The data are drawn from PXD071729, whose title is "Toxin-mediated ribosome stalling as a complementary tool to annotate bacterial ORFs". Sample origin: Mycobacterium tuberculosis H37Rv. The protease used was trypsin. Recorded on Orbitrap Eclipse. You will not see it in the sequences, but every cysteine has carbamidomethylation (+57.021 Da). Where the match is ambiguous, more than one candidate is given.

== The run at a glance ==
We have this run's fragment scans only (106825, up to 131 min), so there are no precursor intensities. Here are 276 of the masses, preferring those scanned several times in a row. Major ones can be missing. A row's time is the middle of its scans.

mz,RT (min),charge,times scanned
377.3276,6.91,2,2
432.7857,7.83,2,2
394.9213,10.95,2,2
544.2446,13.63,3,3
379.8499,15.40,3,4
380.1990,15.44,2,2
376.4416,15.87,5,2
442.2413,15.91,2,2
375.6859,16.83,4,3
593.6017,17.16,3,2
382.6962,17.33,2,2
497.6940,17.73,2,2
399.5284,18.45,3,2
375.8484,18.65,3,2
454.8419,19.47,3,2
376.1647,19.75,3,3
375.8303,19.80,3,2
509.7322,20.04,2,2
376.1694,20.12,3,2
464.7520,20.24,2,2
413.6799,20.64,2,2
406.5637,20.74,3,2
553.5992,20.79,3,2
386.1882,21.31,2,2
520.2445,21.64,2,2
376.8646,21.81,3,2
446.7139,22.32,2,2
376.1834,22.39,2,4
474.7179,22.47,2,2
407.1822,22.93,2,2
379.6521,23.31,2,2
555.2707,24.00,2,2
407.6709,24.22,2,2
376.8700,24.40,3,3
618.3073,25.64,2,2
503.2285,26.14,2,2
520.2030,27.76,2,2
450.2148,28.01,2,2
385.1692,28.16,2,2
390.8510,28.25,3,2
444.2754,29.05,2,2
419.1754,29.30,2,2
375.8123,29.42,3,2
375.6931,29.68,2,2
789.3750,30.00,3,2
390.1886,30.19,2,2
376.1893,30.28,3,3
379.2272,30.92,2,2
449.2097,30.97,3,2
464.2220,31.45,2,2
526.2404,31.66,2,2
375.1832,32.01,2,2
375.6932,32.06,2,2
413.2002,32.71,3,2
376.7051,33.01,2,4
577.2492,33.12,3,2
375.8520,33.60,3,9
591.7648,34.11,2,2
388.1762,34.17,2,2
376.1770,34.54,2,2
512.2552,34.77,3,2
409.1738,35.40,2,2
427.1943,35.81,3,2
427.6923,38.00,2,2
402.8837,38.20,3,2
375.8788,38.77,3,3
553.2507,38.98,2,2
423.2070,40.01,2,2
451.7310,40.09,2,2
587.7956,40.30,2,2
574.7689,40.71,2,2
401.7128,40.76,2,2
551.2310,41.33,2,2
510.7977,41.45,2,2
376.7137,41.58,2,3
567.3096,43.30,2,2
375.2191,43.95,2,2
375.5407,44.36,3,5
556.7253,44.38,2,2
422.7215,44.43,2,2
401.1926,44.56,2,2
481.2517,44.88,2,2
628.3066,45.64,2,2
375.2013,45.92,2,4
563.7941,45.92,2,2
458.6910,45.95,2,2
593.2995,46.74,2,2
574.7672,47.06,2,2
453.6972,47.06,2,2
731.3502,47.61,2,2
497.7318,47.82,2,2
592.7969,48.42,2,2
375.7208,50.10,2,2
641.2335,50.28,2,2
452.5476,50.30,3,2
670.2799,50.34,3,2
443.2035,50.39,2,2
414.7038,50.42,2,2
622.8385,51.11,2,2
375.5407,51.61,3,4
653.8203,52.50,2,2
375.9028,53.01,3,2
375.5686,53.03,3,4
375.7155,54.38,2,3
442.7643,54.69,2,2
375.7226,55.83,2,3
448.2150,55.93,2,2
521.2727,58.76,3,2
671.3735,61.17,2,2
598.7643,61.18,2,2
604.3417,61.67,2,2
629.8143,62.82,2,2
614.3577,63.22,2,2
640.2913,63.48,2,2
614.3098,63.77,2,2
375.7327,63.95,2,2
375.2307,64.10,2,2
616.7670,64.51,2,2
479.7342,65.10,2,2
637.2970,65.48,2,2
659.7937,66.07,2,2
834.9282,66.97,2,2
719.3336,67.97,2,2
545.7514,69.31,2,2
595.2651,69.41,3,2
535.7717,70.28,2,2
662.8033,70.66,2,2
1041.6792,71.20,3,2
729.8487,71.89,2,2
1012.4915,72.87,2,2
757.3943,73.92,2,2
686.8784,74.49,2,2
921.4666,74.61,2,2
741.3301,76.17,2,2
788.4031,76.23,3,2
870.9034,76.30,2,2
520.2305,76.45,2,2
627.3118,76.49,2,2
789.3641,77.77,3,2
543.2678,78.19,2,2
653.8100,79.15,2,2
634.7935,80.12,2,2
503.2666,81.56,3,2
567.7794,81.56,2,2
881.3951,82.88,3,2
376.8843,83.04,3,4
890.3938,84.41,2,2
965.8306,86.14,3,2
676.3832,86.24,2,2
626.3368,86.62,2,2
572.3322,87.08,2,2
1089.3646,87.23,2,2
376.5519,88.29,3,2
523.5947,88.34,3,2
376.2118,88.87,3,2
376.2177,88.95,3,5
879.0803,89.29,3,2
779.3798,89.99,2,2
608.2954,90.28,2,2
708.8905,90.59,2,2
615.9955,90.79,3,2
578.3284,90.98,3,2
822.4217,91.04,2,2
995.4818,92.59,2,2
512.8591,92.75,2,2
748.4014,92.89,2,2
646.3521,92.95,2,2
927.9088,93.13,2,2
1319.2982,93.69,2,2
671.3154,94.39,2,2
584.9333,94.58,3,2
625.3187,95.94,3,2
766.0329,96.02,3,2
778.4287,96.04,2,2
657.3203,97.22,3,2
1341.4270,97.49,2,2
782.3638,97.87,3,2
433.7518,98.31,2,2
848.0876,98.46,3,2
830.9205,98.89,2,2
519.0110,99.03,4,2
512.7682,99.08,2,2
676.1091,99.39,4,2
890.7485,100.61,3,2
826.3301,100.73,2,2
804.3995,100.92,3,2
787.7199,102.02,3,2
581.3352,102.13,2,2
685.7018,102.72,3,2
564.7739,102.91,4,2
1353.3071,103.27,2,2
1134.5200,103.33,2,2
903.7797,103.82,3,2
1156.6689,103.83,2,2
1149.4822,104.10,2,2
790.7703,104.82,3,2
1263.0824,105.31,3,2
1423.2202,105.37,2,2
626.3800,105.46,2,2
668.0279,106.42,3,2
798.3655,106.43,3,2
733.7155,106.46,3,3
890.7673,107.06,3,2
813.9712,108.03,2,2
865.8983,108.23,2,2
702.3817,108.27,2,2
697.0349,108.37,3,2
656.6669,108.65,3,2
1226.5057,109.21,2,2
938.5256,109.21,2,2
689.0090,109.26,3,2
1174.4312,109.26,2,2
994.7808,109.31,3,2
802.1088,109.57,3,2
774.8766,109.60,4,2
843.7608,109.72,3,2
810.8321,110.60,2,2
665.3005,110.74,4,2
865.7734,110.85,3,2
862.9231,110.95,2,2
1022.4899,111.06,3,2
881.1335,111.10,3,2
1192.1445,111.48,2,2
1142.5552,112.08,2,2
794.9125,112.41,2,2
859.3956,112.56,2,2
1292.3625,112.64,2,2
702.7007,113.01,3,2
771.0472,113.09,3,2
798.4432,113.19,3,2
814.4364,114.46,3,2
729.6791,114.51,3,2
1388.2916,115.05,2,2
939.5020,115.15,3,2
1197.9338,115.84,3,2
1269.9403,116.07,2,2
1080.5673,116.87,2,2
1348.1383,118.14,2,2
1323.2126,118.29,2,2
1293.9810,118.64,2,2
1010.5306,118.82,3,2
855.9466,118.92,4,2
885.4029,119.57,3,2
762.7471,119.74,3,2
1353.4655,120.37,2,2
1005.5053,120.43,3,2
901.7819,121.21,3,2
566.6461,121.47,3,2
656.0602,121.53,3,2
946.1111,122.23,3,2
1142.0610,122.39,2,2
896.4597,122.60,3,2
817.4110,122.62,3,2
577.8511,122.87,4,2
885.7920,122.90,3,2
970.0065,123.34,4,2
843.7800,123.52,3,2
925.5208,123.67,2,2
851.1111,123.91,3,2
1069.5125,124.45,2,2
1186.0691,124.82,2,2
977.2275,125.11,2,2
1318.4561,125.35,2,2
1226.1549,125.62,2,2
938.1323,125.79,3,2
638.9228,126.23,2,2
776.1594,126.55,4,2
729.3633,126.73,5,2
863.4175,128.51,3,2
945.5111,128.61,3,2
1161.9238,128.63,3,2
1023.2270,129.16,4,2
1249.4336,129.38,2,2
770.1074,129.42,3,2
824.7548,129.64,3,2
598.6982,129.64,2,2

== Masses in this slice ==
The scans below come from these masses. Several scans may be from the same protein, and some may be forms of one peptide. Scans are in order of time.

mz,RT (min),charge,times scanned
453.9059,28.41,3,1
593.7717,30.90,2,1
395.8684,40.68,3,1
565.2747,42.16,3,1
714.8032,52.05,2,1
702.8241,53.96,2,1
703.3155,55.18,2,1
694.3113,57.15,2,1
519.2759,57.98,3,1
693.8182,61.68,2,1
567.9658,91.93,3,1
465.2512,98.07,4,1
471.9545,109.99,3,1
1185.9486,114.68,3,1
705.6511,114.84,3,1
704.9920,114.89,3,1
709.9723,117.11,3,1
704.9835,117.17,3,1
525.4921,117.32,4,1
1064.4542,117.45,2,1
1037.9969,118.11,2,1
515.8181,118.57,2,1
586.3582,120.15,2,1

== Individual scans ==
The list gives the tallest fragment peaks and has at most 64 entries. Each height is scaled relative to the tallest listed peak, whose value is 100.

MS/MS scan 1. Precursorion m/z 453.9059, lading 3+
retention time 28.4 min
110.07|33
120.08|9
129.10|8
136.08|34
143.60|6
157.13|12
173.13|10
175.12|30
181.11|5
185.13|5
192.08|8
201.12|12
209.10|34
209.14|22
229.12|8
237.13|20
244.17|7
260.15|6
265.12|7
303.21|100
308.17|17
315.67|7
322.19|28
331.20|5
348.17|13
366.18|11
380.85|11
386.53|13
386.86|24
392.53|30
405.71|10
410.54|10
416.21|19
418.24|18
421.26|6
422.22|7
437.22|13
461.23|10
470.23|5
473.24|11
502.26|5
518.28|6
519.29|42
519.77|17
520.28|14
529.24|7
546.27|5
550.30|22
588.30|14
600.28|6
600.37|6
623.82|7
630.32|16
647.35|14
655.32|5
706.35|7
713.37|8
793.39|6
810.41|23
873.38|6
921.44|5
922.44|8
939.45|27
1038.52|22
Best match: IAHVEYQTDKR
How sure: 0.99
Identified fragments: 175.12 y1, 303.21 y2, 418.24 y3, 519.29 y4, 260.15 y4^2, 647.35 y5, 810.41 y6, 405.71 y6^2, 939.45 y7, 470.23 y7^2, 1038.52 y8, 519.77 y8^2, 588.30 y9^2, 392.53 y9^3, 623.82 y10^2, 416.21 y10^3, 185.13 b2, 322.19 b3, 421.26 b4, 550.30 b5, 713.37 b6, 143.60 y2-NH3^2, 630.32 y5-NH3, 315.67 y5-NH3^2, 793.39 y6-NH3, 921.44 y7-H2O, 922.44 y7-NH3, 461.23 y7-H2O^2, 157.13 a2, 181.11 AH-CO internal, 201.12 VE-CO internal, 209.10 AH internal, 209.14 HV-CO internal, 229.12 VE internal, 237.13 HV internal, 308.17 AHV internal, 348.17 HVE-H2O internal, 366.18 HVE internal, 437.22 AHVE internal, 473.24 QTDK internal, 529.24 HVEY internal, 110.07 imm. H, 136.08 imm. Y

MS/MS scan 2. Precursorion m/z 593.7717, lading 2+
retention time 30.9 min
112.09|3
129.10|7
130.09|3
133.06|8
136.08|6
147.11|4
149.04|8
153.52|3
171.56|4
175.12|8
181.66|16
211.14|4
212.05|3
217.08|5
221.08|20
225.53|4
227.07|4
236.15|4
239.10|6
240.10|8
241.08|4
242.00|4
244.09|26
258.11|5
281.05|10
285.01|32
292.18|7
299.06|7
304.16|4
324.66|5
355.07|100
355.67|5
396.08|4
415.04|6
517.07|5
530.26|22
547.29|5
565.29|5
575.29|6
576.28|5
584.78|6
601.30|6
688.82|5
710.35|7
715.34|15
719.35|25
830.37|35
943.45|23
Best match: DQIDNAPEER
How sure: 0.99
Identified fragments: 175.12 y1, 304.16 y2, 530.26 y4, 601.30 y5, 715.34 y6, 830.37 y7, 943.45 y8, 244.09 b2, 227.07 b2-NH3, 112.09 imm. R-NH3

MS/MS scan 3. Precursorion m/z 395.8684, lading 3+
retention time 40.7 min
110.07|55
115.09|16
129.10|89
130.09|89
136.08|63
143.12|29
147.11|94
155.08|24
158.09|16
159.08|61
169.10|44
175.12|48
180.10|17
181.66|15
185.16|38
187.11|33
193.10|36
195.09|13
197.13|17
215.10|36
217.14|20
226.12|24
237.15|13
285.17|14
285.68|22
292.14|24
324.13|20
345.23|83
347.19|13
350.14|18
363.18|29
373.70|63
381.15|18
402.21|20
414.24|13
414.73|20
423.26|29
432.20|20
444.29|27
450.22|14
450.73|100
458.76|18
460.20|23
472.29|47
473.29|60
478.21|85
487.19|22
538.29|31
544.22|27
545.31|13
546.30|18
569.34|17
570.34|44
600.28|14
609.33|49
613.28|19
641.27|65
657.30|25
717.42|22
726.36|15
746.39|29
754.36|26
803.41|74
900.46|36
Best match: VDAPGHADYIK
How sure: 0.99
Identified fragments: 147.11 y1, 423.26 y3, 538.29 y4, 609.33 y5, 746.39 y6, 373.70 y6^2, 803.41 y7, 402.21 y7^2, 900.46 y8, 450.73 y8^2, 215.10 b2, 129.10 y1-H2O, 130.09 y1-NH3, 187.11 a2, 226.12 APG internal, 292.14 PGH internal, 324.13 HAD internal, 350.14 ADY internal, 363.18 APGH internal, 381.15 GHAD internal, 478.21 PGHAD internal, 487.19 HADY internal, 641.27 PGHADY internal, 110.07 imm. H, 136.08 imm. Y

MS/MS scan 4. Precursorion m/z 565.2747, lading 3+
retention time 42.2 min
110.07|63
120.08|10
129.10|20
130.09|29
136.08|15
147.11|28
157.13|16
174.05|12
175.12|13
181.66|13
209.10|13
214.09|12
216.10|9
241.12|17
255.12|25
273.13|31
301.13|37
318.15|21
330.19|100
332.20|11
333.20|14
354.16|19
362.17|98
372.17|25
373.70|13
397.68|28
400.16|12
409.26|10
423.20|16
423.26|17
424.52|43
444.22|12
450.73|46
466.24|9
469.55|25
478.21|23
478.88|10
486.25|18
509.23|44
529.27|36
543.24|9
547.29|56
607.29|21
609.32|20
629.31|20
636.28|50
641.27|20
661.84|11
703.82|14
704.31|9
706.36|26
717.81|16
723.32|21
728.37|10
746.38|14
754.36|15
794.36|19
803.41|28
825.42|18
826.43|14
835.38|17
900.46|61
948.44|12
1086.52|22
Against scan 3, the neutral mass is about 508.22 Da heavier. Recurring here: scan 3's y1, y3, y5, y6, y6^2, y7, y8 and y8^2. Shifted by that mass: scan 3's b2 to 723.32 (b6 here).
Best match: HYAHVDAPGHADYIK
How sure: 0.99
Identified fragments: 147.11 y1, 423.26 y3, 609.32 y5, 746.38 y6, 373.70 y6^2, 803.41 y7, 900.46 y8, 450.73 y8^2, 486.25 y9^2, 1086.52 y10, 661.84 y12^2, 301.13 b2, 372.17 b3, 509.23 b4, 255.12 b4^2, 723.32 b6, 362.17 b6^2, 794.36 b7, 397.68 b7^2, 948.44 b9, 543.24 b10^2, 636.28 b12^2, 717.81 b13^2, 129.10 y1-H2O, 130.09 y1-NH3, 728.37 y6-H2O, 354.16 b3-H2O, 273.13 a2, 209.10 AH internal, 423.20 AHVD internal, 478.21 PGHAD internal, 641.27 PGHADY internal, 110.07 imm. H, 136.08 imm. Y

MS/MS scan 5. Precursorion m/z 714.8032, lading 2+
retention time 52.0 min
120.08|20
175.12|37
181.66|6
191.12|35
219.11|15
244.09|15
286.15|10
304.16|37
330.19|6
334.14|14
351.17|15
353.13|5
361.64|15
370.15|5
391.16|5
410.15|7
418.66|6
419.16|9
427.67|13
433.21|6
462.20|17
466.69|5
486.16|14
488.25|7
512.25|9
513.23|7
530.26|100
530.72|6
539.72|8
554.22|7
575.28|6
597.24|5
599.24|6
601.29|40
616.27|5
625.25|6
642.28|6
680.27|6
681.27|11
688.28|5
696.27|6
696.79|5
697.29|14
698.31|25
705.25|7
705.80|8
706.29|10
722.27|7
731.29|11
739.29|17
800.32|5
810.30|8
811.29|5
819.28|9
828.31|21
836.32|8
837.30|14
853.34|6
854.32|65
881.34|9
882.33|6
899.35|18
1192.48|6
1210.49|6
Best match: no reliable match

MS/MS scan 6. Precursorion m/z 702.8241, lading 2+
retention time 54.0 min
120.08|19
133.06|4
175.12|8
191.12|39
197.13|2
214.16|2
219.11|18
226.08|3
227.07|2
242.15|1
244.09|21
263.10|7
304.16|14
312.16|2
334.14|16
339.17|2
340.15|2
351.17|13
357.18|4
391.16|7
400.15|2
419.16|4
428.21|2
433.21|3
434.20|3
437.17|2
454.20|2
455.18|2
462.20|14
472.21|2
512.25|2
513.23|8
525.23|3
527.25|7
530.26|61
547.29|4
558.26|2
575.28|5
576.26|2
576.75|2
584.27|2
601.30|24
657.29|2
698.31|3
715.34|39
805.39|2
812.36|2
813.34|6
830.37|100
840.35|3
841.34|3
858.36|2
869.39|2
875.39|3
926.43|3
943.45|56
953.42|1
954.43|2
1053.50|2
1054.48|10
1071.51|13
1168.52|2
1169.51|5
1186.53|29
Relative to scan 2, this peptide measures about 218.10 Da heavier. Recurring here: scan 2's y1, y2, y4, y5, y6, y7 and y8. Moved by the same mass: scan 2's b2 to 462.20 (b4 here).
Best match: AFDQIDNAPEER
How sure: 0.99
Identified fragments: 175.12 y1, 304.16 y2, 433.21 y3, 530.26 y4, 601.30 y5, 715.34 y6, 830.37 y7, 943.45 y8, 1071.51 y9, 1186.53 y10, 219.11 b2, 334.14 b3, 462.20 b4, 575.28 b5, 875.39 b8, 512.25 y4-H2O, 513.23 y4-NH3, 584.27 y5-NH3, 698.31 y6-NH3, 812.36 y7-H2O, 813.34 y7-NH3, 926.43 y8-NH3, 1053.50 y9-H2O, 1054.48 y9-NH3, 527.25 y9-H2O^2, 1168.52 y10-H2O, 1169.51 y10-NH3, 558.26 b5-NH3, 858.36 b8-NH3, 954.43 b9-H2O, 191.12 a2, 434.20 a4, 547.29 a5, 214.16 QI-CO internal, 242.15 QI internal, 244.09 DQ internal, 263.10 FD internal, 357.18 DQI internal, 391.16 FDQ internal, 472.21 DQID internal, 120.08 imm. F

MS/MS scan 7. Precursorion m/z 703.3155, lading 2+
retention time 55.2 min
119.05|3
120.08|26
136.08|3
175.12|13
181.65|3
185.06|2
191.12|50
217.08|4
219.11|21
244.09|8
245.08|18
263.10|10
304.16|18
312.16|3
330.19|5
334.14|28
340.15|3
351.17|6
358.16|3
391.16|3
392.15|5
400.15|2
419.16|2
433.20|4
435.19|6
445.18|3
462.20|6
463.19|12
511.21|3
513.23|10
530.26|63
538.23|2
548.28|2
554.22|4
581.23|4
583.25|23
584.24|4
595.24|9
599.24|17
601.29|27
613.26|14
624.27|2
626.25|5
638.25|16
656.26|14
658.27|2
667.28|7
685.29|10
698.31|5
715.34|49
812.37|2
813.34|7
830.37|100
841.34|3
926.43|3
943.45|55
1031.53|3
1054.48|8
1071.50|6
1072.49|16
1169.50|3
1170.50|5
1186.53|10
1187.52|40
Against scan 6, the neutral mass is about 0.98 Da heavier. Shared peaks include that scan's y1, y2, y3, y4, y5, y6, y7 and y8. Shifted by that mass: scan 6's b4 to 463.19, y9 to 1072.49, y10 to 1187.52.
Best match: AFDQ[+0.9840]IDNAPEER
How sure: 0.99
Identified fragments: 175.12 y1, 304.16 y2, 433.20 y3, 530.26 y4, 601.29 y5, 715.34 y6, 830.37 y7, 943.45 y8, 1072.49 y9, 1187.52 y10, 219.11 b2, 334.14 b3, 463.19 b4, 513.23 y4-NH3, 698.31 y6-NH3, 813.34 y7-NH3, 1054.48 y9-H2O, 1169.50 y10-H2O, 1170.50 y10-NH3, 445.18 b4-H2O, 191.12 a2, 435.19 a4, 217.08 DQ[+0.9840]-CO internal, 245.08 DQ[+0.9840] internal, 263.10 FD internal, 358.16 DQ[+0.9840]I internal, 392.15 FDQ[+0.9840] internal, 120.08 imm. F

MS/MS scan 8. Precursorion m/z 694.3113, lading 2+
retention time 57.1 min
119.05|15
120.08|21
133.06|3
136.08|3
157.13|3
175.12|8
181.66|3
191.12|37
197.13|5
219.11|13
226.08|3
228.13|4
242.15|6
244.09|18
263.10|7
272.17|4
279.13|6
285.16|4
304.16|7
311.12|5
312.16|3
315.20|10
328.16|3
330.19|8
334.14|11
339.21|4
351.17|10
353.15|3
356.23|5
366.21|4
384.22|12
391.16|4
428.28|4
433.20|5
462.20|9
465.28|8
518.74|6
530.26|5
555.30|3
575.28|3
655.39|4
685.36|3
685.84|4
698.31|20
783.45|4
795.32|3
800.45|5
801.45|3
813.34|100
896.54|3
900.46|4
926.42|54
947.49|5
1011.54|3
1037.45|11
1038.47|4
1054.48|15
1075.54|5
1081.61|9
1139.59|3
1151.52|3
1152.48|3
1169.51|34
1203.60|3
Relative to scan 6, this peptide measures about 17.03 Da lighter. The peaks in common include that scan's b2, b3, b4, b5, y1, y2, y3 and y4. Moved by the same mass: that scan's y6 to 698.31, y7 to 813.34, y8 to 926.42, y9 to 1054.48, y10 to 1169.51.
Best match: AFDQIDN[-17.0265]APEER
How sure: 0.75
Identified fragments: 175.12 y1, 304.16 y2, 433.20 y3, 530.26 y4, 698.31 y6, 813.34 y7, 926.42 y8, 1054.48 y9, 1169.51 y10, 219.11 b2, 334.14 b3, 462.20 b4, 575.28 b5, 795.32 y7-H2O, 1037.45 y9-NH3, 518.74 y9-H2O^2, 1152.48 y10-NH3, 191.12 a2, 242.15 QI internal, 244.09 DQ internal, 263.10 FD internal, 391.16 FDQ internal, 120.08 imm. F

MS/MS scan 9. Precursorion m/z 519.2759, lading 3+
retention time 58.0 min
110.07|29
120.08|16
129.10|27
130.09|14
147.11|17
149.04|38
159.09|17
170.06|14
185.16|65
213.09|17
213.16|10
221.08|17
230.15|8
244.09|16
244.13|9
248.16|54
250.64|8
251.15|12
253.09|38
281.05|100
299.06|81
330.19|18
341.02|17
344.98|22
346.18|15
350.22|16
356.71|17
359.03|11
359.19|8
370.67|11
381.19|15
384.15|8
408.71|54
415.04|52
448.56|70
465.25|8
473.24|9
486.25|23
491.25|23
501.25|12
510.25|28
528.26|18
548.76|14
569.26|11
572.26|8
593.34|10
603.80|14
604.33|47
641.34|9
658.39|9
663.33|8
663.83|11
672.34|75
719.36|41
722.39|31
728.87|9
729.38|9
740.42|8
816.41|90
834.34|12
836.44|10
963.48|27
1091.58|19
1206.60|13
Best match: VLHDKFPDLNETK
How sure: 0.99
Identified fragments: 147.11 y1, 248.16 y2, 491.25 y4, 604.33 y5, 719.36 y6, 816.41 y7, 408.71 y7^2, 963.48 y8, 1091.58 y9, 1206.60 y10, 603.80 y10^2, 672.34 y11^2, 448.56 y11^3, 728.87 y12^2, 486.25 y12^3, 213.16 b2, 350.22 b3, 465.25 b4, 593.34 b5, 740.42 b6, 129.10 y1-H2O, 130.09 y1-NH3, 230.15 y2-H2O, 359.19 y3-H2O, 663.33 y11-H2O^2, 722.39 b6-H2O, 185.16 a2, 213.09 PD internal, 244.09 NE internal, 244.13 DK internal, 251.15 LH internal, 253.09 HD internal, 381.19 HDK internal, 473.24 FPDL internal, 528.26 HDKF internal, 569.26 PDLNE internal, 110.07 imm. H, 120.08 imm. F, 663.83 y11-H2O^2 M+1, 729.38 y12^2 M+1

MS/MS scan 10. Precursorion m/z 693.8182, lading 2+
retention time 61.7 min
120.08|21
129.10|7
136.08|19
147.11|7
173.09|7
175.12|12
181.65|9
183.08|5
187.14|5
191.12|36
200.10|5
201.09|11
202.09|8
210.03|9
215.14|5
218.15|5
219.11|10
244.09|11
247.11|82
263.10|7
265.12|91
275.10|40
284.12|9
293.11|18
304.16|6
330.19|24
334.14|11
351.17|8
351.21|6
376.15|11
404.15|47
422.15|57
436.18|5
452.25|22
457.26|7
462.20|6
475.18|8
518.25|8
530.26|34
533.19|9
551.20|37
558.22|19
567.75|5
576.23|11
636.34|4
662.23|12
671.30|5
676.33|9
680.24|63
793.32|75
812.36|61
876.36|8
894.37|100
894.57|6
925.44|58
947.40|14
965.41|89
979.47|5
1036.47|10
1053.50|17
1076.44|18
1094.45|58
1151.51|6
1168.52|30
Compared with scan 6, the neutral mass is about 18.01 Da lighter. The peaks in common include scan 6's b2, b3, b4, y1, y2 and y4. Moved by the same mass: scan 6's y7 to 812.36, y8 to 925.44, y9 to 1053.50, y10 to 1168.52.
Best match: AFDQID[-18.0106]NAPEER
How sure: 0.85
Identified fragments: 175.12 y1, 304.16 y2, 530.26 y4, 812.36 y7, 925.44 y8, 1053.50 y9, 1168.52 y10, 219.11 b2, 334.14 b3, 462.20 b4, 1036.47 y9-NH3, 518.25 y9-H2O^2, 1151.51 y10-NH3, 191.12 a2, 120.08 imm. F

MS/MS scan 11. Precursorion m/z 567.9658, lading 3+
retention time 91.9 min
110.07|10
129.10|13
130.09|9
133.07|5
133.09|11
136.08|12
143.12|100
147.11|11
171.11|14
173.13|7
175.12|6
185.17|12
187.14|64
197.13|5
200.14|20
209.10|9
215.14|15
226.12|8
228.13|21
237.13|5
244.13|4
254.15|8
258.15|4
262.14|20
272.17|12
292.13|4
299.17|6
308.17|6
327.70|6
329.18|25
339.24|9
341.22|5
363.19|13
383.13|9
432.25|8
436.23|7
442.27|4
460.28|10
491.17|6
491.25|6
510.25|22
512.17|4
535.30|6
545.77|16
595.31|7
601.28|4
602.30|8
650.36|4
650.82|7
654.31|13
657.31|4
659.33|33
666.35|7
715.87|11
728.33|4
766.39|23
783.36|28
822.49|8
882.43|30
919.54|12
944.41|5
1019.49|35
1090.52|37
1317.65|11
Best match: GITINIAHVEYQTDK
How sure: 0.99
Identified fragments: 147.11 y1, 262.14 y2, 363.19 y3, 491.25 y4, 654.31 y5, 783.36 y6, 882.43 y7, 1019.49 y8, 510.25 y8^2, 1090.52 y9, 545.77 y9^2, 602.30 y10^2, 1317.65 y11, 659.33 y11^2, 715.87 y12^2, 766.39 y13^2, 171.11 b2, 272.17 b3, 919.54 b9, 460.28 b9^2, 129.10 y1-H2O, 130.09 y1-NH3, 244.13 y2-H2O, 650.82 y11-NH3^2, 254.15 b3-H2O, 143.12 a2, 187.14 IT-CO internal, 197.13 IT-H2O internal, 200.14 IN-CO internal, 209.10 AH internal, 215.14 IT internal, 228.13 IN internal, 237.13 HV internal, 292.13 YQ internal, 299.17 NIA internal, 308.17 AHV internal, 329.18 TIN internal, 341.22 INI internal, 436.23 NIAH internal, 442.27 ITIN internal, 110.07 imm. H, 136.08 imm. Y

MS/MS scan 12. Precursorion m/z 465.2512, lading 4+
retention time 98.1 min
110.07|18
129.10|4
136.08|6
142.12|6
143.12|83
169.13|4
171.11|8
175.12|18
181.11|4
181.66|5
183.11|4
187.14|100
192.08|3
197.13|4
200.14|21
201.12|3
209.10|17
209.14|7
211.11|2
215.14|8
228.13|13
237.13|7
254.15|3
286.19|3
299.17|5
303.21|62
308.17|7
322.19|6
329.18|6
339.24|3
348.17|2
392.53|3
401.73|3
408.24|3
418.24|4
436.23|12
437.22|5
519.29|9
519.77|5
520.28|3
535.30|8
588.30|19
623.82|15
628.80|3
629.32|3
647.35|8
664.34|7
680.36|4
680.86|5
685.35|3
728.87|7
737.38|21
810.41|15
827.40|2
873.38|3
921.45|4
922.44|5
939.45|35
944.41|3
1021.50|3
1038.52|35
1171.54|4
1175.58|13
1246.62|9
Against scan 11, the neutral mass is about 156.10 Da heavier. Shared peaks include scan 11's b2. Moved by the same mass: scan 11's y1 to 303.21 (y2 here), y2 to 418.24 (y3 here), y3 to 519.29 (y4 here), y4 to 647.35 (y5 here), y5 to 810.41 (y6 here).
Best match: GITINIAHVEYQTDKR
How sure: 0.99
Identified fragments: 175.12 y1, 303.21 y2, 418.24 y3, 519.29 y4, 647.35 y5, 810.41 y6, 939.45 y7, 1038.52 y8, 519.77 y8^2, 1175.58 y9, 588.30 y9^2, 392.53 y9^3, 1246.62 y10, 623.82 y10^2, 680.36 y11^2, 737.38 y12^2, 171.11 b2, 286.19 y2-NH3, 921.45 y7-H2O, 922.44 y7-NH3, 1021.50 y8-NH3, 728.87 y12-NH3^2, 254.15 b3-H2O, 401.73 b8-H2O^2, 143.12 a2, 181.11 AH-CO internal, 187.14 IT-CO internal, 197.13 IT-H2O internal, 200.14 IN-CO internal, 209.10 AH internal, 209.14 HV-CO internal, 215.14 IT internal, 228.13 IN internal, 237.13 HV internal, 299.17 NIA internal, 308.17 AHV internal, 322.19 IAH internal, 329.18 TIN internal, 436.23 NIAH internal, 110.07 imm. H, 136.08 imm. Y, 680.86 y11^2 M+1

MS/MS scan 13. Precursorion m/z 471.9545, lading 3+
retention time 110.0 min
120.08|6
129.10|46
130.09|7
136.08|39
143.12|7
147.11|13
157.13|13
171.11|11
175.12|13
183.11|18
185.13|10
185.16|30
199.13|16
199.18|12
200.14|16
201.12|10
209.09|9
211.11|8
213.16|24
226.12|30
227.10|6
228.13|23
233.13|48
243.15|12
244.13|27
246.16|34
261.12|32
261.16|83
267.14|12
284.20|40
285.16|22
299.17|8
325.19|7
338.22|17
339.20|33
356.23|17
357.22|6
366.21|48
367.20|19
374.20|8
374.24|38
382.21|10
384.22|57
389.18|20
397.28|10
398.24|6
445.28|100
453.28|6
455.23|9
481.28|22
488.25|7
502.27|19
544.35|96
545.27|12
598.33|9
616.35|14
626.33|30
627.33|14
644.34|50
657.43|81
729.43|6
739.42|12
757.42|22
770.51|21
Best match: QVGVPYILVALNK
How sure: 0.99
Identified fragments: 147.11 y1, 261.16 y2, 374.24 y3, 445.28 y4, 544.35 y5, 657.43 y6, 770.51 y7, 228.13 b2, 285.16 b3, 384.22 b4, 481.28 b5, 644.34 b6, 757.42 b7, 129.10 y1-H2O, 130.09 y1-NH3, 243.15 y2-H2O, 244.13 y2-NH3, 356.23 y3-H2O, 211.11 b2-NH3, 267.14 b3-H2O, 366.21 b4-H2O, 367.20 b4-NH3, 626.33 b6-H2O, 739.42 b7-H2O, 200.14 a2, 453.28 a5, 616.35 a6, 729.43 a7, 143.12 VA-CO internal, 157.13 AL-CO internal, 171.11 VA internal, 185.13 AL internal, 185.16 LV-CO internal, 213.16 LV internal, 233.13 PY-CO internal, 261.12 PY internal, 284.20 LVA internal, 299.17 ALN internal, 397.28 ILVA internal, 398.24 VALN internal, 136.08 imm. Y

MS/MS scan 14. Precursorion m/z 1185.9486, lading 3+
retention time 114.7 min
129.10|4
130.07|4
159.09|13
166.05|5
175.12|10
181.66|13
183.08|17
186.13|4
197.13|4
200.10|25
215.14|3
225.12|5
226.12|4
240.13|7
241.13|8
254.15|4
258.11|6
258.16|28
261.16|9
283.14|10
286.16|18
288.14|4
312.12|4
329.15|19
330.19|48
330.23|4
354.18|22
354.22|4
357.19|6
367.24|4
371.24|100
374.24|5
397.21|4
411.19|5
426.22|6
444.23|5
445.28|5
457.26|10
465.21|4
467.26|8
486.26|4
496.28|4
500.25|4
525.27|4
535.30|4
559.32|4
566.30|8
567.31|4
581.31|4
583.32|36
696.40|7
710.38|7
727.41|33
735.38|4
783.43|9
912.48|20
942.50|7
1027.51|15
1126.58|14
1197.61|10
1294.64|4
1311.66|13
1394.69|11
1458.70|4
Best match: VSALKALEGDAKWVASVEELM[+15.9949]NAVDESIPDPVR isolated at M+1
How sure: 0.85
Identified fragments: 175.12 y1, 371.24 y3, 186.13 y3^2, 486.26 y4, 583.32 y5, 696.40 y6, 783.43 y7, 912.48 y8, 1027.51 y9, 1126.58 y10, 1197.61 y11, 1311.66 y12, 1458.70 y13, 354.22 y3-NH3, 566.30 y5-NH3, 1294.64 y12-NH3, 1394.69 y13-CH4SO, 240.13 b3-H2O, 197.13 PV internal, 258.16 WV-CO internal, 286.16 WV internal, 357.19 WVA internal, 444.23 WVAS internal, 159.09 imm. W

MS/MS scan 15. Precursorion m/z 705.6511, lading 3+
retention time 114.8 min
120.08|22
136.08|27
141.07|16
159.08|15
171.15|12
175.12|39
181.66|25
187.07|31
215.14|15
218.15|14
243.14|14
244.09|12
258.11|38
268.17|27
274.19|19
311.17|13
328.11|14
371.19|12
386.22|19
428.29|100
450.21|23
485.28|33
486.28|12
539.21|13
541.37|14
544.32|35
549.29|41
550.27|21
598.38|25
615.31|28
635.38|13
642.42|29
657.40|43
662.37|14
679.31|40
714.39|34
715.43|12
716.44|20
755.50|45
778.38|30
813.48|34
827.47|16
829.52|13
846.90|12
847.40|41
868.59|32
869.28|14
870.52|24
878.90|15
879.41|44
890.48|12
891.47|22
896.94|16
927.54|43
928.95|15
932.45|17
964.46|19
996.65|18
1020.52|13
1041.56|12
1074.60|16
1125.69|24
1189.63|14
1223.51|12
Best match: ADAVDDEELLELVEM[+15.9949]EVR with an aluminium ion in place of three protons (+23.958 Da); the site is not settled
How sure: 0.90
Identified fragments: 175.12 y1, 274.19 y2, 550.27 y4, 679.31 y5, 778.38 y6, 891.47 y7, 1020.52 y8, 187.07 b2, 258.11 b3, 869.28 b8, 615.31 y5-CH4SO, 827.47 y7-CH4SO, 159.08 a2

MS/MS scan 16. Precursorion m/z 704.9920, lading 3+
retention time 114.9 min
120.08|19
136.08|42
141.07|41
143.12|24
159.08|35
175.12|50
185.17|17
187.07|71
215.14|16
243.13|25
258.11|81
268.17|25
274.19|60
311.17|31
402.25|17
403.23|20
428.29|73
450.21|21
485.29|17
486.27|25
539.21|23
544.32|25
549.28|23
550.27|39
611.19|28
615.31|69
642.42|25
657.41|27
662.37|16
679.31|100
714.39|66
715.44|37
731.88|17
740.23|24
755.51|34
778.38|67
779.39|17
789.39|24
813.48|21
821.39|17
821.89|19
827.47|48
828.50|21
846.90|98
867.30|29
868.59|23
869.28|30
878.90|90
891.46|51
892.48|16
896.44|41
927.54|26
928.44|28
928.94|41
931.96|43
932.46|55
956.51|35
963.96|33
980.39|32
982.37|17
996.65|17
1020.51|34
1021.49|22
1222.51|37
Compared with scan 15, the neutral mass is about 1.98 Da lighter. The peaks in common include scan 15's b3, y1, y2, y4, y5, y6, y7 and y8. Moved by the same mass: scan 15's b8 to 867.30.
Best match: ADAVDDEELLELVEM[+15.9949]EVR + a sodium ion in place of a proton (+21.982 Da) (site open)
How sure: 0.90
Identified fragments: 175.12 y1, 274.19 y2, 403.23 y3, 550.27 y4, 679.31 y5, 778.38 y6, 891.46 y7, 1020.51 y8, 821.39 y13^2, 878.90 y14^2, 928.44 y15^2, 963.96 y16^2, 187.07 b2, 258.11 b3, 867.30 b8, 980.39 b9, 1222.51 b11, 486.27 y4-CH4SO, 615.31 y5-CH4SO, 714.39 y6-CH4SO, 827.47 y7-CH4SO, 956.51 y8-CH4SO, 789.39 y13-CH4SO^2, 846.90 y14-CH4SO^2, 896.44 y15-CH4SO^2, 931.96 y16-CH4SO^2, 159.08 a2, 821.89 y13^2 M+1, 928.94 y15^2 M+1, 932.46 y16-CH4SO^2 M+1

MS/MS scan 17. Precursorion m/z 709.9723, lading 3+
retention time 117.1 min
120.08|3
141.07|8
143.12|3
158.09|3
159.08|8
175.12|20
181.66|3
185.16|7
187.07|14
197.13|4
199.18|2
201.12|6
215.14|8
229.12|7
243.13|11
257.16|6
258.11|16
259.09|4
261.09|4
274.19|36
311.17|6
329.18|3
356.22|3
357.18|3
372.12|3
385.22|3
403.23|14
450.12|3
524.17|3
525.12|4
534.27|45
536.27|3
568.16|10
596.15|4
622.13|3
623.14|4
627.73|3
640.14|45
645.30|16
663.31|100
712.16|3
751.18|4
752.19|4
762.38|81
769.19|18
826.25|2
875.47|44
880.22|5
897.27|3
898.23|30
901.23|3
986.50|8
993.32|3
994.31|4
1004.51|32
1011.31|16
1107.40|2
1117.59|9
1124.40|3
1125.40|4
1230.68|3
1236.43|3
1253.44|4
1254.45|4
Relative to scan 15, the neutral mass is about 12.96 Da heavier. The peaks in common include that scan's b2, b3, y1 and y2.
Best match: ADAVDDEELLELVEMEVR with an iron(III) ion in place of three protons (+52.911 Da) (unlocalised)
How sure: 0.90
Identified fragments: 175.12 y1, 274.19 y2, 403.23 y3, 534.27 y4, 663.31 y5, 762.38 y6, 875.47 y7, 1004.51 y8, 1117.59 y9, 1230.68 y10, 187.07 b2, 258.11 b3, 357.18 b4, 525.12 b5, 640.14 b6, 769.19 b7, 898.23 b8, 1011.31 b9, 1124.40 b10, 1253.44 b11, 158.09 y1-NH3, 257.16 y2-NH3, 385.22 y3-H2O, 645.30 y5-H2O, 986.50 y8-H2O, 622.13 b6-H2O, 751.18 b7-H2O, 880.22 b8-H2O, 159.08 a2, 329.18 a4, 201.12 VE-CO internal, 215.14 EL-CO internal, 229.12 VE internal, 243.13 EL internal, 259.09 EE internal, 261.09 EM internal, 356.22 ELL internal, 1125.40 b10 M+1, 1254.45 b11 M+1

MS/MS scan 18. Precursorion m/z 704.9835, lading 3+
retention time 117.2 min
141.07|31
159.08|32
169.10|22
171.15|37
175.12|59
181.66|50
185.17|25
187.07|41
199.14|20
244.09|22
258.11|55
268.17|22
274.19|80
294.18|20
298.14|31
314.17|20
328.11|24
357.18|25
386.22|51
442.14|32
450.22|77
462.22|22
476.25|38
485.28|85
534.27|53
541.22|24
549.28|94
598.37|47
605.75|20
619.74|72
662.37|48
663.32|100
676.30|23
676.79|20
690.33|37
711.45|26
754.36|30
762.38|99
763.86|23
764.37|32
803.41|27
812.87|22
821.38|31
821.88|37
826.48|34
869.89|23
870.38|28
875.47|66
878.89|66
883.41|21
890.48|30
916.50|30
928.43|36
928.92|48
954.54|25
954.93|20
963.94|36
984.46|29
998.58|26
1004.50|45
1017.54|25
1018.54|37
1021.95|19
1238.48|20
Against scan 17, the neutral mass is about 14.97 Da lighter. Shared peaks include that scan's b4, y1, y2, y4, y5, y6, y7 and y8. Moved by the same mass: that scan's b11 to 1238.48.
Best match: ADAVDDEELLELVEMEVR with a calcium ion in place of two protons (+37.947 Da); the site is not settled
How sure: 0.90
Identified fragments: 175.12 y1, 274.19 y2, 534.27 y4, 663.32 y5, 762.38 y6, 875.47 y7, 1004.50 y8, 763.86 y12^2, 821.38 y13^2, 878.89 y14^2, 928.43 y15^2, 963.94 y16^2, 187.07 b2, 258.11 b3, 357.18 b4, 1238.48 b11, 812.87 y13-NH3^2, 869.89 y14-H2O^2, 870.38 y14-NH3^2, 954.93 y16-H2O^2, 159.08 a2, 821.88 y13^2 M+1, 928.92 y15^2 M+1

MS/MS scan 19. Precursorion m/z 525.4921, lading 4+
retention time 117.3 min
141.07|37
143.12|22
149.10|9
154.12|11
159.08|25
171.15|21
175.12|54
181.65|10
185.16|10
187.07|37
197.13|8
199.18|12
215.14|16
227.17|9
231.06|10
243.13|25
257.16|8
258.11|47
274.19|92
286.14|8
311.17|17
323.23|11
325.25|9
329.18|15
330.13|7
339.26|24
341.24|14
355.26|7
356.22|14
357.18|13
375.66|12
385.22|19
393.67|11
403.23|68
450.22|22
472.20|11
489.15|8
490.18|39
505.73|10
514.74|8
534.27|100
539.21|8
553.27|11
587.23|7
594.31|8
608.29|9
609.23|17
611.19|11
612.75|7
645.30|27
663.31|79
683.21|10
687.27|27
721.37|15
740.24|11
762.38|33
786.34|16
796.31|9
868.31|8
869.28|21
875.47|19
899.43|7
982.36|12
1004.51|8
Against scan 15, this peptide measures about 15.99 Da lighter. The peaks in common include scan 15's b2, b3, b8, y1 and y2. Moved by the same mass: that scan's y4 to 534.27, y5 to 663.31, y6 to 762.38, y7 to 875.47, y8 to 1004.51.
Best match: ADAVDDEELLELVEMEVR with an aluminium ion in place of three protons (+23.958 Da) (unlocalised)
How sure: 0.90
Identified fragments: 175.12 y1, 274.19 y2, 403.23 y3, 534.27 y4, 663.31 y5, 762.38 y6, 875.47 y7, 1004.51 y8, 187.07 b2, 258.11 b3, 357.18 b4, 472.20 b5, 611.19 b6, 869.28 b8, 982.36 b9, 257.16 y2-NH3, 385.22 y3-H2O, 645.30 y5-H2O, 159.08 a2, 329.18 a4, 199.18 LL-CO internal, 215.14 EL-CO internal, 227.17 LL internal, 243.13 EL internal, 286.14 DAV internal, 356.22 ELL internal

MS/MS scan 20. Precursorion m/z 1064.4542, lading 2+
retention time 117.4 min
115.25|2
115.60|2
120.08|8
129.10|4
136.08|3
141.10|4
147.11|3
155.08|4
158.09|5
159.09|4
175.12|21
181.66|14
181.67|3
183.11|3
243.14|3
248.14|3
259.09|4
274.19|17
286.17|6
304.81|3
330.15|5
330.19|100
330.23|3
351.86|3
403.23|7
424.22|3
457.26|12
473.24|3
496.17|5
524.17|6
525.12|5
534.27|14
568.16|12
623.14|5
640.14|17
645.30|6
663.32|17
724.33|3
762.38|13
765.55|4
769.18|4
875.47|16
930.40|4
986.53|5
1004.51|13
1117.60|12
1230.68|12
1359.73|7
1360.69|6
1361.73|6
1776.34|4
Same neutral mass as scan 17, at another charge and at about the same time. A modification may sit on another residue here, which would move the fragments between the two sites. Recurring here: that scan's y3, y4, y5, y6, y7, y8, y9 and y10.
Best match: ADAVDDEELLELVEMEVR with an iron(III) ion in place of three protons (+52.911 Da) (unlocalised)
How sure: 0.90
Identified fragments: 175.12 y1, 274.19 y2, 403.23 y3, 534.27 y4, 663.32 y5, 762.38 y6, 875.47 y7, 1004.51 y8, 1117.60 y9, 1230.68 y10, 1359.73 y11, 525.12 b5, 640.14 b6, 769.18 b7, 158.09 y1-NH3, 645.30 y5-H2O, 243.14 EL internal, 259.09 EE internal, 473.24 LVEM internal

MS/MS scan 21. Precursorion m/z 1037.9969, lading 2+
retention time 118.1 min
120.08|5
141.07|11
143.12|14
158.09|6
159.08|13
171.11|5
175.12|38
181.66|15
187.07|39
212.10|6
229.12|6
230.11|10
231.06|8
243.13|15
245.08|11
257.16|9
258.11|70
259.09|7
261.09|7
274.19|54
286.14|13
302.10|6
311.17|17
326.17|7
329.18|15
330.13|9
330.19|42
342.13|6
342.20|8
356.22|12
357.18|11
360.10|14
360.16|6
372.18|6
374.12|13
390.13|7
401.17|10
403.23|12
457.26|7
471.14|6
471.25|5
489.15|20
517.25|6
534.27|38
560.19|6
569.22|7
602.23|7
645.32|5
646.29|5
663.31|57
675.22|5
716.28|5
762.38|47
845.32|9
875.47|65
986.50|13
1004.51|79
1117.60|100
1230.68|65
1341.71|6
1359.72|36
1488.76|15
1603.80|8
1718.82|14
Relative to scan 19, this peptide measures about 23.96 Da lighter. The peaks in common include that scan's y1, y2, y3, y4, y5, y6, y7 and y8. Moved by the same mass: that scan's b8 to 845.32.
Best match: ADAVDDEELLELVEMEVR
How sure: 0.99
Identified fragments: 175.12 y1, 274.19 y2, 403.23 y3, 534.27 y4, 663.31 y5, 762.38 y6, 875.47 y7, 1004.51 y8, 1117.60 y9, 1230.68 y10, 1359.72 y11, 1488.76 y12, 1603.80 y13, 1718.82 y14, 187.07 b2, 258.11 b3, 357.18 b4, 716.28 b7, 845.32 b8, 158.09 y1-NH3, 257.16 y2-NH3, 517.25 y4-NH3, 646.29 y5-NH3, 986.50 y8-H2O, 1341.71 y11-H2O, 569.22 b6-H2O, 159.08 a2, 230.11 a3, 329.18 a4, 143.12 AV-CO internal, 171.11 AV internal, 229.12 VE internal, 231.06 DD internal, 243.13 EL internal, 245.08 DE internal, 259.09 EE internal, 261.09 EM internal, 286.14 DAV internal, 330.13 VDD internal, 342.20 ELV internal, 356.22 ELL internal, 360.10 DDE internal, 360.16 VEM internal, 372.18 EEL internal, 374.12 DEE internal, 390.13 EME internal, 401.17 DAVD internal, 471.25 ELVE internal, 489.15 DDEE internal

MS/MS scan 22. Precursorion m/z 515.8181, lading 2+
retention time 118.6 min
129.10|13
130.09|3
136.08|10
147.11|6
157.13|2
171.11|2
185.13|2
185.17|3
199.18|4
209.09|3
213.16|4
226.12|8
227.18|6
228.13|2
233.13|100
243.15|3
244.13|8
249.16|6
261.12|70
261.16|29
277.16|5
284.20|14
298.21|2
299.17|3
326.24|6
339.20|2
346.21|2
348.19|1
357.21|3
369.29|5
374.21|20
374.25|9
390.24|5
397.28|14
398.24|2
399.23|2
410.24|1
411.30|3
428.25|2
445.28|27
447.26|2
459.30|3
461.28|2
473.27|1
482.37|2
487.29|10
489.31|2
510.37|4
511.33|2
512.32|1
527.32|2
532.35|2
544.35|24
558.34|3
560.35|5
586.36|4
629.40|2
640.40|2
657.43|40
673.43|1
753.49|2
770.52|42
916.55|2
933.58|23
Compared with scan 13, this peptide measures about 383.22 Da lighter. The peaks in common include scan 13's y1, y2, y4, y5, y6 and y7. Moved by the same mass: scan 13's b6 to 261.12 (b2 here), b7 to 374.21 (b3 here).
Best match: PYILVALNK
How sure: 0.99
Identified fragments: 147.11 y1, 261.16 y2, 445.28 y4, 544.35 y5, 657.43 y6, 770.52 y7, 933.58 y8, 261.12 b2, 374.21 b3, 487.29 b4, 586.36 b5, 129.10 y1-H2O, 130.09 y1-NH3, 243.15 y2-H2O, 244.13 y2-NH3, 357.21 y3-NH3, 428.25 y4-NH3, 527.32 y5-NH3, 640.40 y6-NH3, 753.49 y7-NH3, 916.55 y8-NH3, 233.13 a2, 346.21 a3, 459.30 a4, 157.13 AL-CO internal, 171.11 VA internal, 185.13 AL internal, 185.17 LV-CO internal, 199.18 IL-CO internal, 213.16 LV internal, 227.18 IL internal, 228.13 LN internal, 249.16 YI-CO internal, 277.16 YI internal, 284.20 LVA internal, 299.17 ALN internal, 326.24 ILV internal, 390.24 YIL internal, 397.28 ILVA internal, 398.24 VALN internal, 489.31 YILV internal, 136.08 imm. Y

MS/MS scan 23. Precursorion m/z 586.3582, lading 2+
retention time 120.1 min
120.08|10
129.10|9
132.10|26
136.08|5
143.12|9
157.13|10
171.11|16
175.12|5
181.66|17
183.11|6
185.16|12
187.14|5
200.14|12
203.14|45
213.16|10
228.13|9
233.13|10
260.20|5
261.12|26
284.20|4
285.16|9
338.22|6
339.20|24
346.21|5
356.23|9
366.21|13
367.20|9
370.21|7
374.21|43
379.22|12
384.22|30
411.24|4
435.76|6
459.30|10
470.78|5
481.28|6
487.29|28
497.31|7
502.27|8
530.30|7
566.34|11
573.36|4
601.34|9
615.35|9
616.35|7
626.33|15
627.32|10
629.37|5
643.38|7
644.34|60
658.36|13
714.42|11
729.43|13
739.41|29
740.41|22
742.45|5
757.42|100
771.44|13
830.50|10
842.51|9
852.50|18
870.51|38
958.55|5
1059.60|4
Against scan 13, this peptide measures about 242.14 Da lighter. Shared peaks include scan 13's b2, b3, b4, b5, b6 and b7. Moved by the same mass: that scan's y3 to 132.10 (y1 here), y4 to 203.14 (y2 here).
Best match: QVGVPYILVAL
How sure: 0.99
Identified fragments: 132.10 y1, 203.14 y2, 228.13 b2, 285.16 b3, 384.22 b4, 481.28 b5, 644.34 b6, 757.42 b7, 870.51 b8, 284.20 y3-H2O, 366.21 b4-H2O, 367.20 b4-NH3, 626.33 b6-H2O, 739.41 b7-H2O, 852.50 b8-H2O, 200.14 a2, 356.23 a4, 616.35 a6, 729.43 a7, 842.51 a8, 143.12 VA-CO internal, 171.11 VA internal, 185.16 LV-CO internal, 213.16 LV internal, 233.13 PY-CO internal, 261.12 PY internal, 374.21 PYI internal, 487.29 PYIL internal, 136.08 imm. Y

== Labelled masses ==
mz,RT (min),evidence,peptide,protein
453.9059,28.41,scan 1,IAHVEYQTDKR,tuf
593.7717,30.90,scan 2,DQIDNAPEER,tuf
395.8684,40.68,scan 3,VDAPGHADYIK,tuf
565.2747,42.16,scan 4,HYAHVDAPGHADYIK,tuf
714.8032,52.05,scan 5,unknown,-
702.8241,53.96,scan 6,AFDQIDNAPEER,tuf
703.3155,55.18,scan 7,AFDQ[+0.9840]IDNAPEER,tuf
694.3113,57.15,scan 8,AFDQIDN[-17.0265]APEER (uncertain),"tuf, if the peptide is right"
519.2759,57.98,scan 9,VLHDKFPDLNETK,tuf
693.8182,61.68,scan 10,AFDQID[-18.0106]NAPEER,tuf
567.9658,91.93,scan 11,GITINIAHVEYQTDK,tuf
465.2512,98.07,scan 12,GITINIAHVEYQTDKR,tuf
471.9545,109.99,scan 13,QVGVPYILVALNK,tuf
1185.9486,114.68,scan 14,VSALKALEGDAKWVASVEELM[+15.9949]NAVDESIPDPVR isolated at M+1,tuf
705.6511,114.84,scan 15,"ADAVDDEELLELVEM[+15.9949]EVR, carrying an aluminium ion in place of three protons (+23.958 Da) at an undetermined site",tuf
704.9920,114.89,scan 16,"ADAVDDEELLELVEM[+15.9949]EVR and a sodium ion in place of a proton (+21.982 Da), position not fixed by the fragments",tuf
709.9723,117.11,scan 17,"ADAVDDEELLELVEMEVR and an iron(III) ion in place of three protons (+52.911 Da), position not fixed by the fragments",tuf
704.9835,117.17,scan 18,ADAVDDEELLELVEMEVR + a calcium ion in place of two protons (+37.947 Da) (site open),tuf
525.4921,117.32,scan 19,"ADAVDDEELLELVEMEVR and an aluminium ion in place of three protons (+23.958 Da), position not fixed by the fragments",tuf
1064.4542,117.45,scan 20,ADAVDDEELLELVEMEVR with an iron(III) ion in place of three protons (+52.911 Da); the site is not settled,tuf
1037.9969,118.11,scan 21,ADAVDDEELLELVEMEVR,tuf
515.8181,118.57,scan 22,PYILVALNK,tuf
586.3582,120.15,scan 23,QVGVPYILVAL,tuf

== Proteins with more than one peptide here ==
- Scans 1, 2, 3, 4, 6, 7, 9, 10, 11, 12, 13, 14, 15, 16, 17, 18, 19, 20, 21, 22 and 23: 13 peptides of Elongation factor Tu (tuf, P9WNN1). These scans cover residues 35-59, 62-92, 127-157 and 174-206 of its 396 residues. Scan 8 may belong here too.